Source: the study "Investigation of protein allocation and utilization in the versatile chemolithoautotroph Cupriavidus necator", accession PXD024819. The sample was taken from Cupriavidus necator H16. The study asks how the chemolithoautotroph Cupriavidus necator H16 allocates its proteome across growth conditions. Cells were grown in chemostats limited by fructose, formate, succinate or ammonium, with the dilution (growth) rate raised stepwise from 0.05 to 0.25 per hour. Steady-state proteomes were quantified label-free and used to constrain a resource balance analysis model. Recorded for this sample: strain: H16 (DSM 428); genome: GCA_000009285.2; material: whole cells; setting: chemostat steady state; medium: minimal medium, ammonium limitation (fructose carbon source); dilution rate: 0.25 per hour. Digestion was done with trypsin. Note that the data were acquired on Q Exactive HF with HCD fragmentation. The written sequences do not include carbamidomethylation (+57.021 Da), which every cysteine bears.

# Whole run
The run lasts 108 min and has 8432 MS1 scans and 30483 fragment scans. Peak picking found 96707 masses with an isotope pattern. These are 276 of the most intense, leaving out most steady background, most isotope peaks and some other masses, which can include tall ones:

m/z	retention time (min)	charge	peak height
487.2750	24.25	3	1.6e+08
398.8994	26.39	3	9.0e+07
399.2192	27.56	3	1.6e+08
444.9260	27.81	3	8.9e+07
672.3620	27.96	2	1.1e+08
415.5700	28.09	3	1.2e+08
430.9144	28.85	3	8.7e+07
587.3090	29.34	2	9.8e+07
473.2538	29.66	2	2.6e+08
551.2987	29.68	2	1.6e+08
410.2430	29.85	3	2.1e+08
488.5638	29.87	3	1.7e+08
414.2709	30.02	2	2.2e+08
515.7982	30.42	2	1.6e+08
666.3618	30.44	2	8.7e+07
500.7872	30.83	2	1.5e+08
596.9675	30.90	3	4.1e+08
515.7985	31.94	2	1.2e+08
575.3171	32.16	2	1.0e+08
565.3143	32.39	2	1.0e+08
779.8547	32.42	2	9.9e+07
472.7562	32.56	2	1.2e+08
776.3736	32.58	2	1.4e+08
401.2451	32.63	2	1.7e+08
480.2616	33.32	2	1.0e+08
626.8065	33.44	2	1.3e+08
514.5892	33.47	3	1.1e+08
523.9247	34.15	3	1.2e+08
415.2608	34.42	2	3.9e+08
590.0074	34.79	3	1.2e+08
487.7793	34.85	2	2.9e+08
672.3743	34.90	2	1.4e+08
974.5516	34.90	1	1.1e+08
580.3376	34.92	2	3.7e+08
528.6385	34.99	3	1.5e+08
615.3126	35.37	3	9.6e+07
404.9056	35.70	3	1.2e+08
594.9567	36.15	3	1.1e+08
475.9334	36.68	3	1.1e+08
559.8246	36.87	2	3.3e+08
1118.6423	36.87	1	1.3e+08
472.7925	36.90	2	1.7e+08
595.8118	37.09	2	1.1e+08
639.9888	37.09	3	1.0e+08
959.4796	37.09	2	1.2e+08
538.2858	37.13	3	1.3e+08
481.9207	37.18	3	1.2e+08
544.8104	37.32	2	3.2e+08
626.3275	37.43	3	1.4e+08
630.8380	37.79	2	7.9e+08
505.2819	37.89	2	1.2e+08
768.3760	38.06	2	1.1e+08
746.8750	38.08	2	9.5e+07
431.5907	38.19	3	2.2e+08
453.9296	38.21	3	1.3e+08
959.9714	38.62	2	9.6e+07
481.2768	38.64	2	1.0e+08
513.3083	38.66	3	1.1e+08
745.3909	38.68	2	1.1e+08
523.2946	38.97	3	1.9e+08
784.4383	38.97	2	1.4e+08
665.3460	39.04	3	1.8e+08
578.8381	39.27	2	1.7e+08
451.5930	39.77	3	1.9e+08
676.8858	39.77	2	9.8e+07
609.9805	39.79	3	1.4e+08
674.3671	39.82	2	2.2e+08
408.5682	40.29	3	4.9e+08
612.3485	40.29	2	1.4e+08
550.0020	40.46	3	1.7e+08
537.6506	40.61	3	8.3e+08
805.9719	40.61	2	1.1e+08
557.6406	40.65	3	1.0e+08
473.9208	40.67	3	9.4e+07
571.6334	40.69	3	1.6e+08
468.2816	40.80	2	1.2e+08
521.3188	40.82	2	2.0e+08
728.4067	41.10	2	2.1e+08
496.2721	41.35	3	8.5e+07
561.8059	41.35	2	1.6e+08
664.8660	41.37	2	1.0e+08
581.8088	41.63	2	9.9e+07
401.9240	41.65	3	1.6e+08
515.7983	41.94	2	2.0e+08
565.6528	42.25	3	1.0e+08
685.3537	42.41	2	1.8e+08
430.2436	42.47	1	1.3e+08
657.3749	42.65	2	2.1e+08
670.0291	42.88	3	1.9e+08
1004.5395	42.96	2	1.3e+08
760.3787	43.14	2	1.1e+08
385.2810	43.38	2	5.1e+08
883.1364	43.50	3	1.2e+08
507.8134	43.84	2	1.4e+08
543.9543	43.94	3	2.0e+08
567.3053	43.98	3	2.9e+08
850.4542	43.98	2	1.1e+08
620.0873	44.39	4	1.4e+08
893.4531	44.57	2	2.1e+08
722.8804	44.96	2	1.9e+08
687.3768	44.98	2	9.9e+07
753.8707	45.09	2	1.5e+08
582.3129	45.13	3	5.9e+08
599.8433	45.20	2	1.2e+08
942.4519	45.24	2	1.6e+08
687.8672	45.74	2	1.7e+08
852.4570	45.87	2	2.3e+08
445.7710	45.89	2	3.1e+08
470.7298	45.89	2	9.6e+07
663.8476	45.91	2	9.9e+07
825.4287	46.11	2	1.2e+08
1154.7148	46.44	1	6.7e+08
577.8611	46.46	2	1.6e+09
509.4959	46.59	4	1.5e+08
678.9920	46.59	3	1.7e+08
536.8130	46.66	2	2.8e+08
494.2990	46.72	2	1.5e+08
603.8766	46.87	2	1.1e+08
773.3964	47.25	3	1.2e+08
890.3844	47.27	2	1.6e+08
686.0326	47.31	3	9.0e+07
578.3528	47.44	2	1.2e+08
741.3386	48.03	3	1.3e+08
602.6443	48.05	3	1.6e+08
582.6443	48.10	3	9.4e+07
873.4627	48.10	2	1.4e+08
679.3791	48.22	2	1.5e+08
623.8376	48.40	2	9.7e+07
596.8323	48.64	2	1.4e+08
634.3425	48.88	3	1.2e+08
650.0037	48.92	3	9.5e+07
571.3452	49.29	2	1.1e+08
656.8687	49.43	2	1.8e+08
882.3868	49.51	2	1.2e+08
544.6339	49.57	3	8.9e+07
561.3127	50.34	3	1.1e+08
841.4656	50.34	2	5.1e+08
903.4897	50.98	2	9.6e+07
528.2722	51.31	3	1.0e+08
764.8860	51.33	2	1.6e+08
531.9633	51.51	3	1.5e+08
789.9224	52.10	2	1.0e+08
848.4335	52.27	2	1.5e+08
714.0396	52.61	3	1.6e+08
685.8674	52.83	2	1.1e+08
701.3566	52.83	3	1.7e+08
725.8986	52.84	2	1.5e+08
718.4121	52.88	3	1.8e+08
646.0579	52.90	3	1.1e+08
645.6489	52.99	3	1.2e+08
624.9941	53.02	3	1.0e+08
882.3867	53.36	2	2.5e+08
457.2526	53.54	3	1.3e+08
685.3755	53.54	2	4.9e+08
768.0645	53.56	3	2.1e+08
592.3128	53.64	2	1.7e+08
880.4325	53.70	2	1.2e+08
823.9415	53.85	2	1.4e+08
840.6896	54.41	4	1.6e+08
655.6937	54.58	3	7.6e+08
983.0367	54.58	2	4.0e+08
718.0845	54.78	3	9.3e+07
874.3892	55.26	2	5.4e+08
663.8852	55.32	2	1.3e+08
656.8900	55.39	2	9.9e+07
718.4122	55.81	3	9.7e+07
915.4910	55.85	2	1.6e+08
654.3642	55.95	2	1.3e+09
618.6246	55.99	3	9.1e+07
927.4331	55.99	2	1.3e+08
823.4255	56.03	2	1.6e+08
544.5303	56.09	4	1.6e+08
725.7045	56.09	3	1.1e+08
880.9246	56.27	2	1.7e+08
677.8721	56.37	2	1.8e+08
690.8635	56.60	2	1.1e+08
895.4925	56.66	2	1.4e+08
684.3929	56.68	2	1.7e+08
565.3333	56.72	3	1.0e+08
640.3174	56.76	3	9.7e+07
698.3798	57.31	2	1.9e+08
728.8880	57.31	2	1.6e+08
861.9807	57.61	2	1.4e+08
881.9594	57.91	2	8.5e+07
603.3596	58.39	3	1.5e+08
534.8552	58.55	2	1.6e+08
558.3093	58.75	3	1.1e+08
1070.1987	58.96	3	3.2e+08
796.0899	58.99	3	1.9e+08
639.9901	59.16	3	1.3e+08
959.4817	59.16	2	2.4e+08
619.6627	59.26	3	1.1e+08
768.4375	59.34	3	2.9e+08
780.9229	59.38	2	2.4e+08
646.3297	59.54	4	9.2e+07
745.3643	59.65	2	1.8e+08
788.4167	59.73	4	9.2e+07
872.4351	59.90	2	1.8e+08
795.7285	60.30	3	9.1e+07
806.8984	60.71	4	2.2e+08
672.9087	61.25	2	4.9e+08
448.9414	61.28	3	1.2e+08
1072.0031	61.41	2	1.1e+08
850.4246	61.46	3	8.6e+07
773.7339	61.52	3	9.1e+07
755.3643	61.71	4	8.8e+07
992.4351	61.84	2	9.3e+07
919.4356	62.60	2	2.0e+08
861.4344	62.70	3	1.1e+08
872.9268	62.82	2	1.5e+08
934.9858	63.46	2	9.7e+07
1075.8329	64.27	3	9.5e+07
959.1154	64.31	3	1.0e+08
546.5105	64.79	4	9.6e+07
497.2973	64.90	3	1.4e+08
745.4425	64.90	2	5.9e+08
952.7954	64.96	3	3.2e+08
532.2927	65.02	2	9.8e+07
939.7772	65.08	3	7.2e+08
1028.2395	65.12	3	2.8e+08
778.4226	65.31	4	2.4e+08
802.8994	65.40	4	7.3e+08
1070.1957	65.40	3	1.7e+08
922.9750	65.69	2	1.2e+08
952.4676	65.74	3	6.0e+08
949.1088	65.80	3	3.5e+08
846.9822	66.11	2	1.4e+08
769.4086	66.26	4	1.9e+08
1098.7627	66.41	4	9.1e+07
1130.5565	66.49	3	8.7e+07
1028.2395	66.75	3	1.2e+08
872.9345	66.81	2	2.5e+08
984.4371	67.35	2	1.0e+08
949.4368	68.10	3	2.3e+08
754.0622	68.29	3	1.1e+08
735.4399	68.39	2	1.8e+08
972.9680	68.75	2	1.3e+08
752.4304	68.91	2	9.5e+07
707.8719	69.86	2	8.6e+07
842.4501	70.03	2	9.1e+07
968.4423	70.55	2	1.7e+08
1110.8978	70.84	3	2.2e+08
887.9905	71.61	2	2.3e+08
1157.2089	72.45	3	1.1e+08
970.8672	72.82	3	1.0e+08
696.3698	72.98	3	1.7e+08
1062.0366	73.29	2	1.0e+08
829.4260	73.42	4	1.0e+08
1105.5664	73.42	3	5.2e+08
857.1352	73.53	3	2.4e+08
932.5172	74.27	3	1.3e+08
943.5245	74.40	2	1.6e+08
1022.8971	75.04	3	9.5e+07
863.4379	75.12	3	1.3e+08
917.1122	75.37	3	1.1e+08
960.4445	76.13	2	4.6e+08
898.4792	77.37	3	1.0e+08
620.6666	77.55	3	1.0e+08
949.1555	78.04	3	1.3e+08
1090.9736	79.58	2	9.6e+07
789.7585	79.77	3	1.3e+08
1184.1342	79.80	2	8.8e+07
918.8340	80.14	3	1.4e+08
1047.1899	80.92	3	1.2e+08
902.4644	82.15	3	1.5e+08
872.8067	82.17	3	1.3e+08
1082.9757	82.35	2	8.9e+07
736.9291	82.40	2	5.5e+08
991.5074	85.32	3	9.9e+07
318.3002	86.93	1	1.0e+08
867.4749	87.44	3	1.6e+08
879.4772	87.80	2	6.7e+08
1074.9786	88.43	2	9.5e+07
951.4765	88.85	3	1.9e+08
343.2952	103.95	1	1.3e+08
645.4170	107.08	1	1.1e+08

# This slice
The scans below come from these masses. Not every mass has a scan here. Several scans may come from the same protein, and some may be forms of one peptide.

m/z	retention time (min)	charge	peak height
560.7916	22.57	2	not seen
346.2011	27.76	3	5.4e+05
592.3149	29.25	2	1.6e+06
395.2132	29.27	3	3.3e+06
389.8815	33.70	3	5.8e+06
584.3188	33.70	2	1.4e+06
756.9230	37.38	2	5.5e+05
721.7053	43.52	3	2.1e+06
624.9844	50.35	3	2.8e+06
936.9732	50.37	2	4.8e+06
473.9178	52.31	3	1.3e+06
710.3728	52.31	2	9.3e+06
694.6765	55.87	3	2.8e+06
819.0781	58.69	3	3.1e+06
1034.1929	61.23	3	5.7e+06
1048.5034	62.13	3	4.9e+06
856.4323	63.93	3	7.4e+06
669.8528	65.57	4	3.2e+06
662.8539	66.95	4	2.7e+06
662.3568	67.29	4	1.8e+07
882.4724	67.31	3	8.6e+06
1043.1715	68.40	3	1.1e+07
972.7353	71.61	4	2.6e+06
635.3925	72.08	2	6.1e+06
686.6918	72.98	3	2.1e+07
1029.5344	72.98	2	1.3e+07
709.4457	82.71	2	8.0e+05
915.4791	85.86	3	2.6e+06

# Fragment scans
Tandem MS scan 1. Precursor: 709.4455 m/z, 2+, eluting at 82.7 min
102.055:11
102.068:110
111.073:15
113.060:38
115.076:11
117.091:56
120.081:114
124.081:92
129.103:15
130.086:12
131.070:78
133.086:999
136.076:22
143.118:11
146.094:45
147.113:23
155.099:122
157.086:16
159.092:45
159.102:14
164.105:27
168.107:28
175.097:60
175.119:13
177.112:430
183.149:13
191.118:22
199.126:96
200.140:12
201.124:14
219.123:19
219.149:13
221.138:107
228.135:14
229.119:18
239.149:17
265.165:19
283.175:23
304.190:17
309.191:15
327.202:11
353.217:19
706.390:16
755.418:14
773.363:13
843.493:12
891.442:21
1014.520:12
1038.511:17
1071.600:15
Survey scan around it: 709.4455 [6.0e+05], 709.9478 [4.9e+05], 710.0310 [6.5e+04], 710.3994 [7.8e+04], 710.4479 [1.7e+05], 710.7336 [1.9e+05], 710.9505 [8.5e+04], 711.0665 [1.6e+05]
Peak assignments: no ion series assigned
Leading candidate: unassigned

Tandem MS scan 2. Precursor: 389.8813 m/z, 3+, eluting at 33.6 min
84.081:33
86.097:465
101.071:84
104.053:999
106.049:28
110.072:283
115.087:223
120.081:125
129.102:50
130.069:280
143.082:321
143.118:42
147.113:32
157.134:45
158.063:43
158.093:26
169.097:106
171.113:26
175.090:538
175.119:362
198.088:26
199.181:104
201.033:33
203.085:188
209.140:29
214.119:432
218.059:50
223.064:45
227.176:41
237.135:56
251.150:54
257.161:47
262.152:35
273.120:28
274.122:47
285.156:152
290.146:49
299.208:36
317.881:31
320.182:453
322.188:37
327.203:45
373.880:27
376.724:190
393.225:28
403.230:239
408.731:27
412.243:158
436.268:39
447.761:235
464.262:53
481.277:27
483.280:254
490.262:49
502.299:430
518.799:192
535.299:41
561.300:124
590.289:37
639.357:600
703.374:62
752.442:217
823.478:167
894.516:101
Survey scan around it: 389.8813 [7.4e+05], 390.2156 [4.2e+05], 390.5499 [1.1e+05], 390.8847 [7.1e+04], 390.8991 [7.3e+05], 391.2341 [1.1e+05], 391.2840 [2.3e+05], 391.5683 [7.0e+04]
Peak assignments:
175.119  y1
290.146  y2
403.230  y3
502.299  y4
639.357  y5
320.182  y5 2+
752.442  y6
376.724  y6 2+
823.478  y7
412.243  y7 2+
894.516  y8
447.761  y8 2+
483.280  y9 2+
518.799  y10 2+
203.085  b2
274.122  b3
158.093  y1-NH3
273.120  y2-NH3
175.090  a2
115.087  int. AA-CO
143.082  int. AA
209.140  int. HV-CO
214.119  int. AAA
237.135  int. HV
251.150  int. LH
285.156  int. AAAA
322.188  int. ALH
327.203  int. AAAL
393.225  int. AALH
86.097  Imm-L/I
104.053  Imm-M
110.072  Imm-H
Leading candidate: MAAAALHVLDR
Chance of being right: 99%

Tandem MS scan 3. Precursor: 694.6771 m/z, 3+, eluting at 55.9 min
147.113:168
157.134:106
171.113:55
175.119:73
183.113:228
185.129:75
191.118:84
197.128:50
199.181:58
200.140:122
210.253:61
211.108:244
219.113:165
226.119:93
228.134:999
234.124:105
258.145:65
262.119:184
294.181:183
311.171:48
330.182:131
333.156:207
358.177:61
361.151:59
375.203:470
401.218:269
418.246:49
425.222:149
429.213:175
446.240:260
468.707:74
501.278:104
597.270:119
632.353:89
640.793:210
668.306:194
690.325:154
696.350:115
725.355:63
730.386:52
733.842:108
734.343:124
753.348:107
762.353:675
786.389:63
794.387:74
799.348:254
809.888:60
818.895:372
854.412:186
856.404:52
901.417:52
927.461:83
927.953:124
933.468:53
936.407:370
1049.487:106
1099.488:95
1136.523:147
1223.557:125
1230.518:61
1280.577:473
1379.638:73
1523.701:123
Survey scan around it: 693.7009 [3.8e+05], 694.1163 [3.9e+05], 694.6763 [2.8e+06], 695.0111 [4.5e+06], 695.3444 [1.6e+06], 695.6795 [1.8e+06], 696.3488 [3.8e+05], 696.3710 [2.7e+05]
Peak assignments:
147.113  y1
294.181  y2
425.222  y3
597.270  y5
668.306  y6
799.348  y7
936.407  y8
468.707  y8 2+
1049.487  y9
1136.523  y10
1223.557  y11
1280.577  y12
640.793  y12 2+
1379.638  y13
690.325  y13 2+
733.842  y14 2+
1523.701  y15
762.353  y15 2+
818.895  y16 2+
854.412  y17 2+
927.953  y18 2+
228.134  b2
375.203  b3
446.240  b4
753.348  y15-H2O 2+
809.888  y16-H2O 2+
211.108  b2-NH3
358.177  b3-NH3
429.213  b4-NH3
200.140  a2
418.246  a4
157.134  int. AI-CO
171.113  int. IG
185.129  int. AI
191.118  int. FA-CO
219.113  int. FA
234.124  int. NF-CO
258.145  int. IGS
262.119  int. NF
333.156  int. NFA
734.343  y14 2+ 13C
Leading candidate: LNFAIGSVGSSLHMAGDMFK
Chance of being right: 99%

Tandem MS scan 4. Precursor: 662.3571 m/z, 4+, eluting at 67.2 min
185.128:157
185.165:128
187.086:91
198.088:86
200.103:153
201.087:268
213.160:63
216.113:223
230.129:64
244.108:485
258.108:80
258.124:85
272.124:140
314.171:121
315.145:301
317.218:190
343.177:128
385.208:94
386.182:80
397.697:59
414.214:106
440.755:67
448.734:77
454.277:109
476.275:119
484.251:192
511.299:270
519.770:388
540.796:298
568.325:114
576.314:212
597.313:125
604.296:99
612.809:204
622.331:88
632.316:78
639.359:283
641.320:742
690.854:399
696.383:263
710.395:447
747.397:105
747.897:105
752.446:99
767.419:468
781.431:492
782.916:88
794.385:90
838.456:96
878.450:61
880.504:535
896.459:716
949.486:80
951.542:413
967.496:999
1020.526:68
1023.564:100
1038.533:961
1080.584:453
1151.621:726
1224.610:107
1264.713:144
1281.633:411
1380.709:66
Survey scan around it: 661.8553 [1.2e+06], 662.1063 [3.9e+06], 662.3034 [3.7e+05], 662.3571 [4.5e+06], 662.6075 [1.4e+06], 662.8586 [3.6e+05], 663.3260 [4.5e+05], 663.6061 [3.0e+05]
Peak assignments:
317.218  y3
454.277  y4
511.299  y5
639.359  y6
710.395  y7
781.431  y8
896.459  y9
448.734  y9 2+
967.496  y10
484.251  y10 2+
1038.533  y11
519.770  y11 2+
1224.610  y12
612.809  y12 2+
1281.633  y13
641.320  y13 2+
1380.709  y14
690.854  y14 2+
747.397  y15 2+
782.916  y16 2+
200.103  b3
597.313  b6
696.383  b7
767.419  b8
880.504  b9
440.755  b9 2+
951.542  b10
476.275  b10 2+
1080.584  b11
540.796  b11 2+
1151.621  b12
576.314  b12 2+
1264.713  b13
622.331  y6-NH3
878.450  y9-H2O
949.486  y10-H2O
1020.526  y11-H2O
604.296  y12-NH3 2+
632.316  y13-H2O 2+
185.128  int. AL
185.165  int. LV-CO
201.087  int. AE
213.160  int. LV
216.113  int. GW-CO
230.129  int. WA-CO
244.108  int. GW
258.108  int. AAD
258.124  int. WA
272.124  int. AEA
314.171  int. LAE
315.145  int. GWA
343.177  int. VGW
385.208  int. ALAE
386.182  int. GWAA
414.214  int. VGWA
747.897  y15 2+ 13C
Leading candidate: GAALFHVALAEALVGWAADAAQGHGLK as its M+2 isotope
Chance of being right: 99%

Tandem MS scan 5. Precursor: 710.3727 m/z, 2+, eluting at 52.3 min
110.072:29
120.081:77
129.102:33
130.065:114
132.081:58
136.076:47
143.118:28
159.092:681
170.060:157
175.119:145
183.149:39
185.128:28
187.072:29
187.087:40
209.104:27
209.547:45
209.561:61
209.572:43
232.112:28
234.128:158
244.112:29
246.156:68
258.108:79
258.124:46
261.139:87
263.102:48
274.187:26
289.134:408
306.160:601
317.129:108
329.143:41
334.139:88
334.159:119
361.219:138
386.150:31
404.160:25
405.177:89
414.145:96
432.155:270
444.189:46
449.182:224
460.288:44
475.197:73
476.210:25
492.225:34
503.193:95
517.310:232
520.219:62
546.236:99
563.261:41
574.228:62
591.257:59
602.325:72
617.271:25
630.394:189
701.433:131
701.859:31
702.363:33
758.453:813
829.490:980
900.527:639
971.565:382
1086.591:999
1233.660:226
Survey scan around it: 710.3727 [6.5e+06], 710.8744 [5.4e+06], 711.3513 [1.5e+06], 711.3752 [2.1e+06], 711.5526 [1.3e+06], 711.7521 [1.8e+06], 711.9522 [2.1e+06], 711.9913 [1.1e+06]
Peak assignments:
175.119  y1
274.187  y2
361.219  y3
460.288  y4
517.310  y5
630.394  y6
701.433  y7
758.453  y8
829.490  y9
900.527  y10
971.565  y11
1086.591  y12
1233.660  y13
334.159  b2
449.182  b3
520.219  b4
591.257  b5
306.160  a2
492.225  a4
563.261  a5
701.859  precursor-NH3 2+
185.128  int. AL
187.072  int. DA
258.108  int. DAA
263.102  int. FD
334.139  int. FDA
405.177  int. FDAA
120.081  Imm-F
159.092  Imm-W
702.363  precursor-NH3 2+ 13C
Leading candidate: WFDAAAGALGVSVR
Chance of being right: 99%

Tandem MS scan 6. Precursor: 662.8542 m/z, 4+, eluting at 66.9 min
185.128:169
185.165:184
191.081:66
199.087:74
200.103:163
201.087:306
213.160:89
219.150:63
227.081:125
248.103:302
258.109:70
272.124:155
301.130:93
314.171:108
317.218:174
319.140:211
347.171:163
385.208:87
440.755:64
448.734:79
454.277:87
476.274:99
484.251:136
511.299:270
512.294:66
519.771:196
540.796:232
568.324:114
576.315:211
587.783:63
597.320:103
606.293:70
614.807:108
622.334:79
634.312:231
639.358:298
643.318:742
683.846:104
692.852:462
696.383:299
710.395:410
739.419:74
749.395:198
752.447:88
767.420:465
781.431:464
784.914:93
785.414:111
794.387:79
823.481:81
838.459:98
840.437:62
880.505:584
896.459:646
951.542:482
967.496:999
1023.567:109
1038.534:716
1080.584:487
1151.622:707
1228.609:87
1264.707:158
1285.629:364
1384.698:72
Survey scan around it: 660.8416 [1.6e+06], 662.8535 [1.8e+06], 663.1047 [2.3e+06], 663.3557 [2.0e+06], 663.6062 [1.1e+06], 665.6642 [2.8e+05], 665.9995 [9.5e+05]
Peak assignments:
317.218  y3
454.277  y4
511.299  y5
639.358  y6
710.395  y7
781.431  y8
896.459  y9
448.734  y9 2+
967.496  y10
484.251  y10 2+
1038.534  y11
519.771  y11 2+
1228.609  y12
614.807  y12 2+
1285.629  y13
643.318  y13 2+
1384.698  y14
692.852  y14 2+
749.395  y15 2+
784.914  y16 2+
200.103  b3
597.320  b6
696.383  b7
767.420  b8
880.505  b9
440.755  b9 2+
951.542  b10
476.274  b10 2+
1080.584  b11
540.796  b11 2+
1151.622  b12
576.315  b12 2+
1264.707  b13
622.334  y6-NH3
606.293  y12-NH3 2+
634.312  y13-H2O 2+
683.846  y14-H2O 2+
840.437  y17-H2O 2+
185.128  int. AL
185.165  int. LV-CO
201.087  int. AE
213.160  int. LV
248.103  int. GW(+3.99)
258.109  int. AAD
272.124  int. AEA
314.171  int. LAE
319.140  int. GW(+3.99)A
347.171  int. VGW(+3.99)
385.208  int. ALAE
785.414  y16 2+ 13C
Leading candidate: GAALFHVALAEALVGW(+3.99)AADAAQGHGLK
Chance of being right: 90%

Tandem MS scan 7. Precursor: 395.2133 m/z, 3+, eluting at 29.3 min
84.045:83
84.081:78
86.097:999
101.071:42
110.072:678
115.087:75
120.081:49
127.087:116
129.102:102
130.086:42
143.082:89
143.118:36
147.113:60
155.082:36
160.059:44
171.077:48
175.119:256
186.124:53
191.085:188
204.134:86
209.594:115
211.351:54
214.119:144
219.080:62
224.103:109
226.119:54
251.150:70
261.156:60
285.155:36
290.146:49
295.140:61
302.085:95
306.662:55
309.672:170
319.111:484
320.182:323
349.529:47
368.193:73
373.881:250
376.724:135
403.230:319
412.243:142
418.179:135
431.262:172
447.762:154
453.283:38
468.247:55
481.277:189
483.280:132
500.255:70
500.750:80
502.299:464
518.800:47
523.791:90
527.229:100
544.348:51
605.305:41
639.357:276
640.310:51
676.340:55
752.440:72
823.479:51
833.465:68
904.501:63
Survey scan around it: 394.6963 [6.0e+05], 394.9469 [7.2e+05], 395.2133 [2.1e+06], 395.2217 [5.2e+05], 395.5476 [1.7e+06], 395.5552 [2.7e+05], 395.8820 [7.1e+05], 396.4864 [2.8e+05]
Relative to scan 2, this peptide measures about 16.00 Da heavier. The peaks in common include that scan's y5 2+, y6, y6 2+, y7, y7 2+, y8 2+, y9 2+ and y10 2+. Shifted by that mass: that scan's b2 to 219.080.
Peak assignments:
175.119  y1
290.146  y2
403.230  y3
502.299  y4
639.357  y5
320.182  y5 2+
752.440  y6
376.724  y6 2+
823.479  y7
412.243  y7 2+
447.762  y8 2+
483.280  y9 2+
518.800  y10 2+
219.080  b2
155.082  b2-CH4SO
226.119  b3-CH4SO
368.193  b5-CH4SO
481.277  b6-CH4SO
191.085  a2
373.881  precursor-CH4SO 3+
115.087  int. AA-CO
143.082  int. AA
214.119  int. AAA
251.150  int. LH
285.155  int. AAAA
86.097  Imm-L/I
110.072  Imm-H
Leading candidate: M(+15.99)AAAALHVLDR
Chance of being right: 99%

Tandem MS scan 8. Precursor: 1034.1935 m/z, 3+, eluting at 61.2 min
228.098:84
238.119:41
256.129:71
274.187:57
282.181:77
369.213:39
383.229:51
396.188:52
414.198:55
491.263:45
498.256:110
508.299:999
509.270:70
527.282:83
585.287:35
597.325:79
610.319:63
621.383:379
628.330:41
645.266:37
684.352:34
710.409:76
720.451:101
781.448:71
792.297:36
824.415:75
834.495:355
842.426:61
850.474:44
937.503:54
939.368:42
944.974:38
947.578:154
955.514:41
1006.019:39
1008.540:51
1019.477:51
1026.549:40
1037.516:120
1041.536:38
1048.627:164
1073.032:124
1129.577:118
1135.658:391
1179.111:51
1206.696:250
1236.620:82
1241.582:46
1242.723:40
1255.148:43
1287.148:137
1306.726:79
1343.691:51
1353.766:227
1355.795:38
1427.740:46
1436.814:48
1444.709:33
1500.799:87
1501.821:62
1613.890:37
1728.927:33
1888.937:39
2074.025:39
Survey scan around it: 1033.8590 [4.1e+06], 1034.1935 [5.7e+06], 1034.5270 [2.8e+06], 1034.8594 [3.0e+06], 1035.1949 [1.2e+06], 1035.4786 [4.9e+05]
Peak assignments:
274.187  y2
508.299  y4
621.383  y5
720.451  y6
834.495  y7
947.578  y8
1048.627  y9
1135.658  y10
1206.696  y11
1353.766  y12
1500.799  y13
1613.890  y14
1888.937  y16
944.974  y16 2+
2074.025  y18
1037.516  y18 2+
1073.032  y19 2+
1129.577  y20 2+
1179.111  y21 2+
1236.620  y22 2+
1287.148  y23 2+
1343.691  y24 2+
1427.740  y26 2+
414.198  b5
527.282  b6
628.330  b7
842.426  b9
955.514  b10
1026.549  b11
1255.148  y23-CH4SO 2+
228.098  b3-H2O
396.188  b5-H2O
509.270  b6-H2O
610.319  b7-H2O
824.415  b9-H2O
937.503  b10-H2O
1008.540  b11-H2O
238.119  int. SPA-H2O
256.129  int. SPA
282.181  int. PAL
369.213  int. SPAL
383.229  int. PALT
498.256  int. PALTD
597.325  int. PALTDV
Leading candidate: GTSPALTDVLAGQCDLM(+15.99)FASTINVLPHVR as its M+1 isotope
Chance of being right: 99%

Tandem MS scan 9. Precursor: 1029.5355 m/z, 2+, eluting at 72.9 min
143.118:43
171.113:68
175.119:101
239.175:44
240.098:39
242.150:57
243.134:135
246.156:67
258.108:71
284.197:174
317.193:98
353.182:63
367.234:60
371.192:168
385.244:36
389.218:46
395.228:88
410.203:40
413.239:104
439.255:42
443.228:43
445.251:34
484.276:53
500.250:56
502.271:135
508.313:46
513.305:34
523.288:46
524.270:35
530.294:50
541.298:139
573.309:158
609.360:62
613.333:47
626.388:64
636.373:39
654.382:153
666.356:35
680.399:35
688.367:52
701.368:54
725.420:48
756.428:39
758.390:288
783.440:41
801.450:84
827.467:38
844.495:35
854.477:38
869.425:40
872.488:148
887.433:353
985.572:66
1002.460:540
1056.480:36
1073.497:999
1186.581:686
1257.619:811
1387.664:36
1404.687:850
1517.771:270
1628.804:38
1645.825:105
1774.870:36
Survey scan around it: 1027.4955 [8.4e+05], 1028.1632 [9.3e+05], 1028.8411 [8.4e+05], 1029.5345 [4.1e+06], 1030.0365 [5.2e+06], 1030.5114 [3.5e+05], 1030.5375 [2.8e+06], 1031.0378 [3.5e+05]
Peak assignments:
175.119  y1
246.156  y2
317.193  y3
445.251  y4
502.271  y5
573.309  y6
701.368  y7
758.390  y8
887.433  y9
1002.460  y10
1073.497  y11
1186.581  y12
1257.619  y13
1404.687  y14
1517.771  y15
1645.825  y16
1774.870  y17
171.113  b2
284.197  b3
413.239  b4
541.298  b5
654.382  b6
801.450  b7
872.488  b8
985.572  b9
869.425  y9-H2O
1056.480  y11-NH3
1387.664  y14-NH3
1628.804  y16-NH3
395.228  b4-H2O
523.288  b5-H2O
524.270  b5-NH3
636.373  b6-H2O
783.440  b7-H2O
854.477  b8-H2O
143.118  a2
385.244  a4
513.305  a5
626.388  a6
844.495  a8
240.098  int. EQ-H2O
242.150  int. QL
243.134  int. LE
258.108  int. EQ
353.182  int. LEQ-H2O
371.192  int. LEQ
389.218  int. QLF
484.276  int. LLEQ
Leading candidate: GLLEQLFALADEGQAGQAAR
Chance of being right: 99%

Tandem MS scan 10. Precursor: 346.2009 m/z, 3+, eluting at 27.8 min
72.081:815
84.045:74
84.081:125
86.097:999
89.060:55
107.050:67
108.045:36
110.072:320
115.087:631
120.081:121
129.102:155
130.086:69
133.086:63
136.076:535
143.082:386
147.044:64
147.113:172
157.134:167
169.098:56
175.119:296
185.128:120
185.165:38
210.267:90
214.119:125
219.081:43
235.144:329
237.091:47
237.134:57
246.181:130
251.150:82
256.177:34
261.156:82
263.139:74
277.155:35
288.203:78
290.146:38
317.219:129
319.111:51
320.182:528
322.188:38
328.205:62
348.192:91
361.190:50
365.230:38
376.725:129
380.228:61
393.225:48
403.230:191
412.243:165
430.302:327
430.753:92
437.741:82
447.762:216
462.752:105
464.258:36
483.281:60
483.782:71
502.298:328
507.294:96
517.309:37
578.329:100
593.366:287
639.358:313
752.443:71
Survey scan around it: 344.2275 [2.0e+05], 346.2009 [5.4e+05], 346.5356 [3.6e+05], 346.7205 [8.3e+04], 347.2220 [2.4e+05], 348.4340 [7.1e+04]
Against scan 2, the neutral mass is about 131.04 Da lighter. Shared peaks include that scan's y4, y5, y5 2+, y6, y6 2+, y7 2+, y8 2+ and y9 2+. Shifted by that mass: that scan's b3 to 143.082 (b2 here).
Peak assignments:
175.119  y1
290.146  y2
403.230  y3
502.298  y4
639.358  y5
320.182  y5 2+
752.443  y6
376.725  y6 2+
412.243  y7 2+
447.762  y8 2+
483.281  y9 2+
143.082  b2
214.119  b3
380.228  b5-H2O
115.087  a2
157.134  int. AL-CO
185.128  int. AL
237.134  int. HV
251.150  int. LH
322.188  int. ALH
393.225  int. AALH
72.081  Imm-V
86.097  Imm-L/I
110.072  Imm-H
483.782  y9 2+ 13C
Leading candidate: AAAALHVLDR
Chance of being right: 99%

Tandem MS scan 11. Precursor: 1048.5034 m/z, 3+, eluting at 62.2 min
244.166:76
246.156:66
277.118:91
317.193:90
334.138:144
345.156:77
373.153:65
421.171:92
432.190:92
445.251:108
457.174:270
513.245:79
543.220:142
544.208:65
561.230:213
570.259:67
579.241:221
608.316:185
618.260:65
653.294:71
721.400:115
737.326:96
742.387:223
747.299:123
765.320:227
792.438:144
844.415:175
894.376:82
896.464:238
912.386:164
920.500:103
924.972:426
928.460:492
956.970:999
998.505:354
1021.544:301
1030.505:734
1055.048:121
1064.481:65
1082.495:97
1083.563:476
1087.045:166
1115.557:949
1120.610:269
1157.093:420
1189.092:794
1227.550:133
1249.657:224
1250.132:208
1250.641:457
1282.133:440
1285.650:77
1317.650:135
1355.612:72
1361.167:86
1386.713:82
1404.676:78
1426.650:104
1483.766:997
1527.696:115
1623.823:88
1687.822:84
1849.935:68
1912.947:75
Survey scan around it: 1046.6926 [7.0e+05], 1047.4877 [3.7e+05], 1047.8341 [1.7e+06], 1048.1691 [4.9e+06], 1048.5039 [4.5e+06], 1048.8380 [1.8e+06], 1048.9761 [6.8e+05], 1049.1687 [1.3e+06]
Peak assignments:
246.156  y2
317.193  y3
445.251  y4
608.316  y5
721.400  y6
792.438  y7
920.500  y8
1021.544  y9
1120.610  y10
1249.657  y11
1386.713  y12
1483.766  y13
742.387  y13 2+
1687.822  y15
844.415  y15 2+
928.460  y17 2+
1912.947  y18
956.970  y18 2+
1030.505  y19 2+
1087.045  y20 2+
1115.557  y21 2+
1189.092  y22 2+
1282.133  y23 2+
1317.650  y24 2+
1361.167  y25 2+
1404.676  y26 2+
334.138  b3
421.171  b4
579.241  b6
765.320  b7
912.386  b8
1082.495  b10
1623.823  y15-CH4SO
896.464  y17-CH4SO 2+
924.972  y18-CH4SO 2+
998.505  y19-CH4SO 2+
1055.048  y20-CH4SO 2+
1083.563  y21-CH4SO 2+
1157.093  y22-CH4SO 2+
1250.132  y23-CH4SO 2+
1285.650  y24-CH4SO 2+
561.230  b6-H2O
894.376  b8-H2O
1064.481  b10-H2O
737.326  a7
277.118  int. FE
345.156  int. SAW
373.153  int. PAGM(+15.99)
432.190  int. SSAW
1250.641  y23-CH4SO 2+ 13C
Leading candidate: GFESSAWFGLFGPAGM(+15.99)PHEVTQALYQAAR as its M+2 isotope
Chance of being right: 99%

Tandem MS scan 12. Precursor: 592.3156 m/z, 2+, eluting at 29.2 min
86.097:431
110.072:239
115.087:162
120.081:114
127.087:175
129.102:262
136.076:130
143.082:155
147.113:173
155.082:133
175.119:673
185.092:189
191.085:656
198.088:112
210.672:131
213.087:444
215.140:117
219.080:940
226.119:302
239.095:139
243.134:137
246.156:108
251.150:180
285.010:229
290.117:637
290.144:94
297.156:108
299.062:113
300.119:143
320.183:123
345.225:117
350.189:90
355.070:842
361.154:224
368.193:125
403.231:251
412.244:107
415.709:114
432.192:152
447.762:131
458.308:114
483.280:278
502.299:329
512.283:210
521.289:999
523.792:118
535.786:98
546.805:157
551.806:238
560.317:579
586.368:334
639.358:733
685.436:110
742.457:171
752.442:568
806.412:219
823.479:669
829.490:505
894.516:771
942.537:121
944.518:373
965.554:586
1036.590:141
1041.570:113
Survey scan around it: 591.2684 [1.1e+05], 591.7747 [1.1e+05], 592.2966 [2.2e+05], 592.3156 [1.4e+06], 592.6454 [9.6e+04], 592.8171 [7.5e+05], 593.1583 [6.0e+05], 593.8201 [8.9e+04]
Same neutral mass as scan 7, in a different charge state and at about the same time. Recurring here: scan 7's y4, y5, y5 2+, y6, y7, y7 2+, y8 2+ and y9 2+.
Peak assignments:
175.119  y1
290.144  y2
403.231  y3
502.299  y4
639.358  y5
320.183  y5 2+
752.442  y6
823.479  y7
412.244  y7 2+
894.516  y8
447.762  y8 2+
965.554  y9
483.280  y9 2+
1036.590  y10
219.080  b2
290.117  b3
361.154  b4
432.192  b5
155.082  b2-CH4SO
226.119  b3-CH4SO
297.156  b4-CH4SO
368.193  b5-CH4SO
191.085  a2
560.317  precursor-CH4SO 2+
115.087  int. AA-CO
143.082  int. AA
251.150  int. LH
86.097  Imm-L/I
110.072  Imm-H
Leading candidate: M(+15.99)AAAALHVLDR
Chance of being right: 99%

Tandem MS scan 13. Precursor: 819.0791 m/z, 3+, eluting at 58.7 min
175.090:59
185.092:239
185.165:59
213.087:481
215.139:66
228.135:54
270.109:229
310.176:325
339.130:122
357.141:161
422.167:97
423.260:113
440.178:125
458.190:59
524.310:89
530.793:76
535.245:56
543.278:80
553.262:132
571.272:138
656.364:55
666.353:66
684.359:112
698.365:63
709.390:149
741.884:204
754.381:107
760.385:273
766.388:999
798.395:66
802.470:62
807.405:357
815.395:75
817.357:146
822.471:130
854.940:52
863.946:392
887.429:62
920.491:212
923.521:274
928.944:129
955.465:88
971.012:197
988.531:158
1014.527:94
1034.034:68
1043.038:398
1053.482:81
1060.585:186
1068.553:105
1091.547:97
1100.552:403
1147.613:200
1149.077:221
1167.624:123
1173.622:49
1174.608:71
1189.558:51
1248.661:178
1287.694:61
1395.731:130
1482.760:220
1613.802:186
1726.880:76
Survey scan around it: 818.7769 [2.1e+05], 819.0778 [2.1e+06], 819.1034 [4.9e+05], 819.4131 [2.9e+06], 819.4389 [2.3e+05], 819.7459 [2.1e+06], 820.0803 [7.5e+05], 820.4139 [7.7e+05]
Peak assignments:
310.176  y2
423.260  y3
524.310  y4
709.390  y6
822.471  y7
923.521  y8
1060.585  y9
530.793  y9 2+
1147.613  y10
1248.661  y11
1395.731  y12
698.365  y12 2+
1482.760  y13
741.884  y13 2+
1613.802  y14
807.405  y14 2+
1726.880  y15
863.946  y15 2+
920.491  y16 2+
971.012  y17 2+
1014.527  y18 2+
1043.038  y19 2+
1100.552  y20 2+
1149.077  y21 2+
766.388  y21 3+
798.395  y14-H2O 2+
854.940  y15-H2O 2+
1034.034  y19-H2O 2+
1091.547  y20-H2O 2+
955.465  b10-H2O
1189.558  b12-H2O
228.135  a3
185.092  int. PD-CO
213.087  int. PD
215.139  int. TL
270.109  int. PDG
357.141  int. PDGS
458.190  int. PDGST
571.272  int. PDGSTL
Leading candidate: SAPDGSTLLMSFTSHTINATLYK
Chance of being right: 99%

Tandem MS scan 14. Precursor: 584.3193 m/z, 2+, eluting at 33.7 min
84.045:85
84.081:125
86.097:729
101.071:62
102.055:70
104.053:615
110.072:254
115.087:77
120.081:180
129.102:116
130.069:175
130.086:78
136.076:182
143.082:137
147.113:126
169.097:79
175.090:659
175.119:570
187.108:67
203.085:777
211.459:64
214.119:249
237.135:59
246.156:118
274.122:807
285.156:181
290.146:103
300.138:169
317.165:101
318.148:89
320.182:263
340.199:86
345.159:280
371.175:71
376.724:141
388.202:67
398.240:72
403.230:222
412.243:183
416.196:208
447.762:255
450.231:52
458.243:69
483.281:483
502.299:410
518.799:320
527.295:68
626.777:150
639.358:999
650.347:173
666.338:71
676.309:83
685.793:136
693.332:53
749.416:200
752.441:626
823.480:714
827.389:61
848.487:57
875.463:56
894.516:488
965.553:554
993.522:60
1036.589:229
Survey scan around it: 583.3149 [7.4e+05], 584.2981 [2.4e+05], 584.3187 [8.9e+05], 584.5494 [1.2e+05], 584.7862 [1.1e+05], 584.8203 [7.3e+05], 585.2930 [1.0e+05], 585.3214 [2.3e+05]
Same neutral mass as scan 2, in a different charge state and at about the same time. Shared peaks include that scan's y6, y6 2+, y7, y7 2+, y8, y8 2+, y9 2+ and y10 2+.
Peak assignments:
175.119  y1
290.146  y2
403.230  y3
502.299  y4
639.358  y5
320.182  y5 2+
752.441  y6
376.724  y6 2+
823.480  y7
412.243  y7 2+
894.516  y8
447.762  y8 2+
965.553  y9
483.281  y9 2+
1036.589  y10
518.799  y10 2+
203.085  b2
274.122  b3
345.159  b4
416.196  b5
666.338  b7
993.522  b10
175.090  a2
317.165  a4
388.202  a5
115.087  int. AA-CO
143.082  int. AA
214.119  int. AAA
237.135  int. HV
285.156  int. AAAA
86.097  Imm-L/I
104.053  Imm-M
110.072  Imm-H
Leading candidate: MAAAALHVLDR
Chance of being right: 99%

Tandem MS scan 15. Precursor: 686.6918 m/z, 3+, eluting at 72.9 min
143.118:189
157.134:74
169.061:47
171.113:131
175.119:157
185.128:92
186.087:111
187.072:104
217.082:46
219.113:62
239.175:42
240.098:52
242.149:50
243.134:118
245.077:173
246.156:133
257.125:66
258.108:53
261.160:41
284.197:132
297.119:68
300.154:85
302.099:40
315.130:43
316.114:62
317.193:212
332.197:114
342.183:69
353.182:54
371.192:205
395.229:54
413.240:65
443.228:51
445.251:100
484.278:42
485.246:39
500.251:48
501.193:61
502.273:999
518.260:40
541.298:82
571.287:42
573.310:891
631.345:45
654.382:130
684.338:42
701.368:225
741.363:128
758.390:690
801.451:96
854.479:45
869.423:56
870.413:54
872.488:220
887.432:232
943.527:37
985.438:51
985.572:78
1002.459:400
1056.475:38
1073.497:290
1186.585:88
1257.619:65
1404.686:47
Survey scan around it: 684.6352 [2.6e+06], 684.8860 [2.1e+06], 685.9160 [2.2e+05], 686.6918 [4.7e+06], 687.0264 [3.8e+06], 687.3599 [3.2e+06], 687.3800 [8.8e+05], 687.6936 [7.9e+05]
The same neutral mass as scan 9, at another charge and at about the same time. Recurring here: that scan's y7, y8, y9, y10, y11, y12, y13 and y14.
Peak assignments:
175.119  y1
246.156  y2
317.193  y3
445.251  y4
502.273  y5
573.310  y6
701.368  y7
758.390  y8
887.432  y9
1002.459  y10
1073.497  y11
1186.585  y12
1257.619  y13
1404.686  y14
171.113  b2
284.197  b3
413.240  b4
541.298  b5
654.382  b6
801.451  b7
872.488  b8
985.572  b9
485.246  y5-NH3
684.338  y7-NH3
741.363  y8-NH3
869.423  y9-H2O
870.413  y9-NH3
985.438  y10-NH3
1056.475  y11-NH3
395.229  b4-H2O
854.479  b8-H2O
143.118  a2
157.134  int. AL-CO
185.128  int. AL
186.087  int. GQ
187.072  int. AD
217.082  int. DE-CO
219.113  int. FA
240.098  int. EQ-H2O
242.149  int. QL
243.134  int. LE
245.077  int. DE
257.125  int. GQA
258.108  int. EQ
261.160  int. LF
297.119  int. EGQ-H2O
300.154  int. LAD
302.099  int. DEG
315.130  int. EGQ
316.114  int. ADE
332.197  int. LFA
353.182  int. LEQ-H2O
371.192  int. LEQ
484.278  int. LLEQ
518.260  int. EQLF
Leading candidate: GLLEQLFALADEGQAGQAAR
Chance of being right: 99%

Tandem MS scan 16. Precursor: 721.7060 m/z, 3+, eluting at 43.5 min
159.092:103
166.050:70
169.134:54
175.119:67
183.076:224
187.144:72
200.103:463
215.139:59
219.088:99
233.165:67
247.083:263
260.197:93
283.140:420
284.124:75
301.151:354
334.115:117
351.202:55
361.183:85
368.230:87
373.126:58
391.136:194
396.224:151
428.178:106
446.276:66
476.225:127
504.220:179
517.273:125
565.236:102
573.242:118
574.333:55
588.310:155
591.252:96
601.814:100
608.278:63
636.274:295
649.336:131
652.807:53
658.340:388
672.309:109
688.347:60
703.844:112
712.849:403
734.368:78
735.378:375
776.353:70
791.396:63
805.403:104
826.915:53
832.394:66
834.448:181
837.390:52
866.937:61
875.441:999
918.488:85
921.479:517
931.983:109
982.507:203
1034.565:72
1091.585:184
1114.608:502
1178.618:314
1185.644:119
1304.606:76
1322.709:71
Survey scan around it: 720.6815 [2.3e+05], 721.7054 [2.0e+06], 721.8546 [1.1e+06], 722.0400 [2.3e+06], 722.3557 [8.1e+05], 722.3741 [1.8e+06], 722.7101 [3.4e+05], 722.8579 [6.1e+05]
Peak assignments:
260.197  y2
446.276  y3
574.333  y5
734.368  y6
805.403  y7
918.488  y8
1114.608  y10
1185.644  y11
1322.709  y12
791.396  y15 2+
826.915  y16 2+
875.441  y17 2+
931.983  y18 2+
982.507  y19 2+
200.103  b2
301.151  b3
183.076  b2-NH3
283.140  b3-H2O
284.124  b3-NH3
396.224  b4-H2O
187.144  int. TL-CO
215.139  int. TL
428.178  int. PAGSD
565.236  int. PAGSDH
159.092  Imm-W
Leading candidate: AQTLPAGSDHAPVLACGAWLK
Chance of being right: 99%

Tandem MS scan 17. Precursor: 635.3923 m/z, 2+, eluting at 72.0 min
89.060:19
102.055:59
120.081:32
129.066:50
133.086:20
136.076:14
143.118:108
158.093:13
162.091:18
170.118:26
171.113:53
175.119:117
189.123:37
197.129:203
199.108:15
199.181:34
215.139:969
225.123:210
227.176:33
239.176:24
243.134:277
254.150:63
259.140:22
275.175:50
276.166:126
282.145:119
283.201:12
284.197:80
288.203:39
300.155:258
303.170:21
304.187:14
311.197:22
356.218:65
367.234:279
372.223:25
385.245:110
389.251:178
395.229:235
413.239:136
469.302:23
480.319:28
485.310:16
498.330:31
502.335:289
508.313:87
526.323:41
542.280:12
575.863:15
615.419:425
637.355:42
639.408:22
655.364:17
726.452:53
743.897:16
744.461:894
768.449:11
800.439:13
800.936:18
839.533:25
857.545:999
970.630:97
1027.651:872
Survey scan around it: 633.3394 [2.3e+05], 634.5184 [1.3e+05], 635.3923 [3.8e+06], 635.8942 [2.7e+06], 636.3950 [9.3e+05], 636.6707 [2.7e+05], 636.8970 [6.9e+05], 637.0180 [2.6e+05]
Peak assignments:
175.119  y1
276.166  y2
389.251  y3
502.335  y4
615.419  y5
744.461  y6
857.545  y7
970.630  y8
1027.651  y9
243.134  b2
300.155  b3
413.239  b4
526.323  b5
655.364  b6
768.449  b7
158.093  y1-NH3
259.140  y2-NH3
372.223  y3-NH3
485.310  y4-NH3
726.452  y6-H2O
839.533  y7-H2O
225.123  b2-H2O
282.145  b3-H2O
395.229  b4-H2O
508.313  b5-H2O
637.355  b6-H2O
102.055  a1
215.139  a2
385.245  a4
498.330  a5
143.118  int. IG-CO
171.113  int. IG
199.181  int. LL-CO
227.176  int. LL
284.197  int. IGL
356.218  int. LLE
469.302  int. LLEI
Leading candidate: EIGLLEILLTR
Chance of being right: 99%

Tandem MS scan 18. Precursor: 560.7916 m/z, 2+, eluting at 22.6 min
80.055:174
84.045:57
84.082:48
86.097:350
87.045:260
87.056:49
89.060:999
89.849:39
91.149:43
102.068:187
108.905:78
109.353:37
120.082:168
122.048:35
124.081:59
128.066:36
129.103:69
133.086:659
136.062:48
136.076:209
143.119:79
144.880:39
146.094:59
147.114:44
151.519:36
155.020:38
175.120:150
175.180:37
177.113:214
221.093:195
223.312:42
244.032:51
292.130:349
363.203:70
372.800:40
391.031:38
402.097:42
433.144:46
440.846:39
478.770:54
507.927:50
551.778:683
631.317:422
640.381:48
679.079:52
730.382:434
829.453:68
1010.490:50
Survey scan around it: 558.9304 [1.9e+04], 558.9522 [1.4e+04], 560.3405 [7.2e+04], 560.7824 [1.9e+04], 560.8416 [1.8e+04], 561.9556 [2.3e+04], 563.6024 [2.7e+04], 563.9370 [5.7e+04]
Peak assignments:
175.120  y1
631.317  y6
730.382  y7
829.453  y8
221.093  b2
292.130  b3
84.045  Imm-E-H2O
136.076  Imm-Y
Leading candidate: YGAVVGEQAAR
Chance of being right: 99%

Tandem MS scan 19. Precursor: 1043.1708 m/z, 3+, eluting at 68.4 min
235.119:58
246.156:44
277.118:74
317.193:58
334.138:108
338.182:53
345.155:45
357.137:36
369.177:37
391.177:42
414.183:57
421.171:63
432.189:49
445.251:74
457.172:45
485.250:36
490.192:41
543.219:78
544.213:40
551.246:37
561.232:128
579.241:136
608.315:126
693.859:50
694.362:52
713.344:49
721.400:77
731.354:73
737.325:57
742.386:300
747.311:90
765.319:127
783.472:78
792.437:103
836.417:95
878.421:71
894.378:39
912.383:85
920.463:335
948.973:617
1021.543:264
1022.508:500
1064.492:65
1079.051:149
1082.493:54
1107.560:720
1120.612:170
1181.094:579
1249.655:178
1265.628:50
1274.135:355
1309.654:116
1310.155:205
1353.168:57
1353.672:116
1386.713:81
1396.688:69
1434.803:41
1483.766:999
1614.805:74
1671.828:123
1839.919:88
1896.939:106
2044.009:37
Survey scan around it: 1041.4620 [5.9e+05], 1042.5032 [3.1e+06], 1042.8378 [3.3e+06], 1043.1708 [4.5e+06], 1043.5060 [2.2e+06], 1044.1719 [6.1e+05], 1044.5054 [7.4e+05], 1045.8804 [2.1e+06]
Peak assignments:
246.156  y2
317.193  y3
445.251  y4
608.315  y5
721.400  y6
792.437  y7
1021.543  y9
1120.612  y10
1249.655  y11
1386.713  y12
693.859  y12 2+
1483.766  y13
742.386  y13 2+
1614.805  y14
1671.828  y15
836.417  y15 2+
1839.919  y17
920.463  y17 2+
1896.939  y18
948.973  y18 2+
2044.009  y19
1022.508  y19 2+
1079.051  y20 2+
1107.560  y21 2+
1181.094  y22 2+
1274.135  y23 2+
1309.654  y24 2+
1353.168  y25 2+
1396.688  y26 2+
334.138  b3
421.171  b4
579.241  b6
765.319  b7
912.383  b8
1082.493  b10
1265.628  y23-NH3 2+
490.192  b5-H2O
561.232  b6-H2O
747.311  b7-H2O
894.378  b8-H2O
1064.492  b10-H2O
551.246  a6
737.325  a7
235.119  int. PH
277.118  int. FE
345.155  int. SAW
391.177  int. WFG
432.189  int. SSAW
694.362  y12 2+ 13C
1310.155  y24 2+ 13C
1353.672  y25 2+ 13C
Leading candidate: GFESSAWFGLFGPAGMPHEVTQALYQAAR as its M+2 isotope
Chance of being right: 99%

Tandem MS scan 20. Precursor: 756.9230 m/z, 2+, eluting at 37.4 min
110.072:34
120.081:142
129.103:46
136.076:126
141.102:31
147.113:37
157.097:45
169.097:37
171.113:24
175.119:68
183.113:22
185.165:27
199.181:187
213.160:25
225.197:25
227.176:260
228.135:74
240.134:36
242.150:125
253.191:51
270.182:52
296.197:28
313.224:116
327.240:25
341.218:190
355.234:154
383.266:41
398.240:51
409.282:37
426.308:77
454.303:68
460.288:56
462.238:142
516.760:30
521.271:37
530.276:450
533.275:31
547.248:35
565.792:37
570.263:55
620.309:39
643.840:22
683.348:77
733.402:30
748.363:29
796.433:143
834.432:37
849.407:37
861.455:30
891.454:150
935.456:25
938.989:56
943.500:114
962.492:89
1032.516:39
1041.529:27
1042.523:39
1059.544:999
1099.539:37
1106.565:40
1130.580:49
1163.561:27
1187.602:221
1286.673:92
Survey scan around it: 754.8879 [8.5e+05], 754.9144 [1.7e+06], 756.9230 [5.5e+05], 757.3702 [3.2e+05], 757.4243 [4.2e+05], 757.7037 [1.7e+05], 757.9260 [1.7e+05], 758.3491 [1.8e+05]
Peak assignments:
175.119  y1
460.288  y4
834.432  y8
891.454  y9
962.492  y10
1059.544  y11
530.276  y11 2+
1130.580  y12
565.792  y12 2+
1187.602  y13
1286.673  y14
643.840  y14 2+
227.176  b2
383.266  b4
454.303  b5
1041.529  y11-H2O
1042.523  y11-NH3
521.271  y11-H2O 2+
199.181  a2
426.308  a5
129.103  int. VG-CO
141.102  int. AP-CO
157.097  int. VG
169.097  int. AP
185.165  int. LV-CO
213.160  int. LV
228.135  int. VGA
240.134  int. APA
270.182  int. LVG
341.218  int. LVGA
Leading candidate: ILVGAPAGGTTDTLAR
Chance of being right: 99%

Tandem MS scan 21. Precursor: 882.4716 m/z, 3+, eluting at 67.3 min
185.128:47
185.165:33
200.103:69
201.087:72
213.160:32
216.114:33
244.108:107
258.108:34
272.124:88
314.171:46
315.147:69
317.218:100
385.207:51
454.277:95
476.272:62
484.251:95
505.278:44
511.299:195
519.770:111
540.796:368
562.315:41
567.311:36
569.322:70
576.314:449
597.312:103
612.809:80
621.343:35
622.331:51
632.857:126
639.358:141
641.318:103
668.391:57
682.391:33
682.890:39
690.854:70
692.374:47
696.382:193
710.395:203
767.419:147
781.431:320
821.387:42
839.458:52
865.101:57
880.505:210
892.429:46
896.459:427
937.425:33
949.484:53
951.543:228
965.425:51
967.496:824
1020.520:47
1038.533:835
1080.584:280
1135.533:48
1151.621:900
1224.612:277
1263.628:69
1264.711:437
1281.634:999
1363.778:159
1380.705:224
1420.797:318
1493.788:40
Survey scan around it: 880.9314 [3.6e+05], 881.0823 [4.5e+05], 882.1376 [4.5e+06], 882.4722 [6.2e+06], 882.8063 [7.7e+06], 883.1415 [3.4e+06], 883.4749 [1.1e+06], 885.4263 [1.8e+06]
Peak assignments:
317.218  y3
454.277  y4
511.299  y5
639.358  y6
710.395  y7
781.431  y8
896.459  y9
967.496  y10
484.251  y10 2+
1038.533  y11
519.770  y11 2+
1224.612  y12
612.809  y12 2+
1281.634  y13
641.318  y13 2+
1380.705  y14
690.854  y14 2+
1493.788  y15
200.103  b3
597.312  b6
696.382  b7
767.419  b8
880.505  b9
951.543  b10
476.272  b10 2+
1080.584  b11
540.796  b11 2+
1151.621  b12
576.314  b12 2+
1264.711  b13
632.857  b13 2+
1363.778  b14
682.391  b14 2+
1420.797  b15
839.458  b17 2+
622.331  y6-NH3
949.484  y10-H2O
1020.520  y11-H2O
1263.628  y13-H2O
567.311  b12-H2O 2+
569.322  a6
668.391  a7
185.128  int. AL
185.165  int. LV-CO
201.087  int. AE
213.160  int. LV
216.114  int. GW-CO
244.108  int. GW
258.108  int. AAD
272.124  int. AEA
314.171  int. LAE
315.147  int. GWA
385.207  int. ALAE
682.890  b14 2+ 13C
Leading candidate: GAALFHVALAEALVGWAADAAQGHGLK as its M+1 isotope
Chance of being right: 99%

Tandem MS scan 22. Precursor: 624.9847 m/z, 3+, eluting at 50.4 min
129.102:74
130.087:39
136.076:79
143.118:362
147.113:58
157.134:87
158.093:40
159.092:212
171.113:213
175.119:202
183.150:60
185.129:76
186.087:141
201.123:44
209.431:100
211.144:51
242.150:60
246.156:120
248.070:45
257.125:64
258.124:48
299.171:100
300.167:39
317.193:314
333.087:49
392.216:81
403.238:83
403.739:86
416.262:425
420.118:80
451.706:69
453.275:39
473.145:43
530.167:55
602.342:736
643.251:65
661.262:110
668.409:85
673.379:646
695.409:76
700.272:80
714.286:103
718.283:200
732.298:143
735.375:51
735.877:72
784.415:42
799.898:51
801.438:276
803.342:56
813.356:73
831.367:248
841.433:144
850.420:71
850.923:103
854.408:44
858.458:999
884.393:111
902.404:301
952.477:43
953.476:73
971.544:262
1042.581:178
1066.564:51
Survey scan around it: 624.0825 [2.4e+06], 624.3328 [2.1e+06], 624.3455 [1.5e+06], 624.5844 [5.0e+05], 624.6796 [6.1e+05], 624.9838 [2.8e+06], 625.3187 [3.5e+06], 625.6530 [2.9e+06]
Peak assignments:
175.119  y1
246.156  y2
317.193  y3
416.262  y4
602.342  y5
673.379  y6
801.438  y7
858.458  y8
971.544  y9
1042.581  y10
171.113  b2
661.262  b7
718.283  b8
831.367  b9
902.404  b10
158.093  y1-NH3
300.167  y3-NH3
784.415  y7-NH3
841.433  y8-NH3
799.898  y16-NH3 2+
643.251  b7-H2O
700.272  b8-H2O
813.356  b9-H2O
884.393  b10-H2O
143.118  a2
157.134  int. LA-CO
185.129  int. LA
186.087  int. GQ
242.150  int. AGL
248.070  int. SC
257.125  int. GQA
258.124  int. AW
299.171  int. LGQ
333.087  int. CGD
420.118  int. SCGD
159.092  Imm-W
Leading candidate: AVSCGDAGLALGQAWVAAR
Chance of being right: 99%

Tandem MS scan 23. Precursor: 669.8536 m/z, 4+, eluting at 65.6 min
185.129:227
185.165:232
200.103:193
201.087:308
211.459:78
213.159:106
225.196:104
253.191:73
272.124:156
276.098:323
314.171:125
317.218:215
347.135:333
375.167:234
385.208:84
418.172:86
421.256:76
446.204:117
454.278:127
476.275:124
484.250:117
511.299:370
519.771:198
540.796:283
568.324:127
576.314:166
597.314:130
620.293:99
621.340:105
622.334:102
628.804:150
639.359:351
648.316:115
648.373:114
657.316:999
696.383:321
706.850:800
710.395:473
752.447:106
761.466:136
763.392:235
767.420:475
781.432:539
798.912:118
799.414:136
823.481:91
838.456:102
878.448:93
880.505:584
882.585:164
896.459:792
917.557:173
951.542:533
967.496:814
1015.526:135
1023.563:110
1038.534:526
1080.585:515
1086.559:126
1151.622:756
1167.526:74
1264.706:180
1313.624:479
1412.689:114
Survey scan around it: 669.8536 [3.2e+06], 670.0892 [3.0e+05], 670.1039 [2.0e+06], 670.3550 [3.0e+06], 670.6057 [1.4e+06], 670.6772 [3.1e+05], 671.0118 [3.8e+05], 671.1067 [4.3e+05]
Relative to scan 6, the neutral mass is about 28.00 Da heavier. Recurring here: that scan's y6, y7, y8, y9, y10, y10 2+, y11 and y11 2+. Shifted by that mass, divided by the ion's charge: that scan's y12 2+ to 628.804, y13 to 1313.624, y13 2+ to 657.316, y14 to 1412.689, y14 2+ to 706.850.
Peak assignments:
317.218  y3
454.278  y4
511.299  y5
639.359  y6
710.395  y7
781.432  y8
896.459  y9
967.496  y10
484.250  y10 2+
1038.534  y11
519.771  y11 2+
628.804  y12 2+
1313.624  y13
657.316  y13 2+
1412.689  y14
706.850  y14 2+
763.392  y15 2+
798.912  y16 2+
200.103  b3
597.314  b6
696.383  b7
767.420  b8
880.505  b9
951.542  b10
476.275  b10 2+
1080.585  b11
540.796  b11 2+
1151.622  b12
576.314  b12 2+
1264.706  b13
622.334  y6-NH3
878.448  y9-H2O
620.293  y12-NH3 2+
648.316  y13-H2O 2+
185.129  int. AL
185.165  int. LV-CO
201.087  int. AE
213.159  int. LV
272.124  int. AEA
276.098  int. GW(+31.99)
314.171  int. LAE
347.135  int. GW(+31.99)A
375.167  int. VGW(+31.99)
385.208  int. ALAE
418.172  int. GW(+31.99)AA
421.256  int. HVAL
446.204  int. VGW(+31.99)A
799.414  y16 2+ 13C
Leading candidate: GAALFHVALAEALVGW(+31.99)AADAAQGHGLK
Chance of being right: 90%

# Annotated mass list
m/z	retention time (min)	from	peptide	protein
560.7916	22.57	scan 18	YGAVVGEQAAR	hypF1
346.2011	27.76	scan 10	AAAALHVLDR	hypF1
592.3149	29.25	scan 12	M(+15.99)AAAALHVLDR	hypF1
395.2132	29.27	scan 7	M(+15.99)AAAALHVLDR	hypF1
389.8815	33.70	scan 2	MAAAALHVLDR	hypF1
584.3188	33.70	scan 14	MAAAALHVLDR	hypF1
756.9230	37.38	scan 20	ILVGAPAGGTTDTLAR	Probable extra-cytoplasmic solute receptor (Q0K565)
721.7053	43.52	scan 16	AQTLPAGSDHAPVLACGAWLK	hypF1
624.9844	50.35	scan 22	AVSCGDAGLALGQAWVAAR	hypF1
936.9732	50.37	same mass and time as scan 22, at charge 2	AVSCGDAGLALGQAWVAAR	hypF1
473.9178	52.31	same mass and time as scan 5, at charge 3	WFDAAAGALGVSVR	hypF1
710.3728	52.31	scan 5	WFDAAAGALGVSVR	hypF1
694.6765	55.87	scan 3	LNFAIGSVGSSLHMAGDMFK	Probable extra-cytoplasmic solute receptor (Q0K565)
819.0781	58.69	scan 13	SAPDGSTLLMSFTSHTINATLYK	Probable extra-cytoplasmic solute receptor (Q0K565)
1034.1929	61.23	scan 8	GTSPALTDVLAGQCDLM(+15.99)FASTINVLPHVR as its M+1 isotope	Probable extra-cytoplasmic solute receptor (Q0K565)
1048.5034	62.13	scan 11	GFESSAWFGLFGPAGM(+15.99)PHEVTQALYQAAR as its M+2 isotope	Probable extra-cytoplasmic solute receptor (Q0K565)
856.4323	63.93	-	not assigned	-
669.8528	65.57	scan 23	GAALFHVALAEALVGW(+31.99)AADAAQGHGLK	hypF1
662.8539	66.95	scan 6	GAALFHVALAEALVGW(+3.99)AADAAQGHGLK	hypF1
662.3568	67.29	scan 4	GAALFHVALAEALVGWAADAAQGHGLK as its M+2 isotope	hypF1
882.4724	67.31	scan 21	GAALFHVALAEALVGWAADAAQGHGLK as its M+1 isotope	hypF1
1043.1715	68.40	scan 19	GFESSAWFGLFGPAGMPHEVTQALYQAAR as its M+2 isotope	Probable extra-cytoplasmic solute receptor (Q0K565)
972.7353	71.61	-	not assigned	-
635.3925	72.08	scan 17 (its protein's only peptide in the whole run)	EIGLLEILLTR	Response regulator transcription factor (Q0KE79) (rests on one peptide)
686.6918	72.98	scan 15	GLLEQLFALADEGQAGQAAR	hypF1
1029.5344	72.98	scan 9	GLLEQLFALADEGQAGQAAR	hypF1
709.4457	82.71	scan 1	not assigned	-
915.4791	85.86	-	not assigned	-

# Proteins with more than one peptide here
- Scans 2, 4, 5, 6, 7, 9, 10, 12, 14, 15, 16, 18, 21, 22 and 23: 8 peptides of Carbamoyltransferase HypF homolog (hypF1, P45805). These scans cover residues 3-23, 171-181, 189-199, 220-233, 276-322 and 356-374 of its 394 residues.
- Scans 3, 8, 11, 13, 19 and 20: 5 peptides of Probable extra-cytoplasmic solute receptor (H16_B0053, Q0K565). These scans cover residues 58-73, 107-129, 177-196, 210-238 and 268-296 of its 346 residues.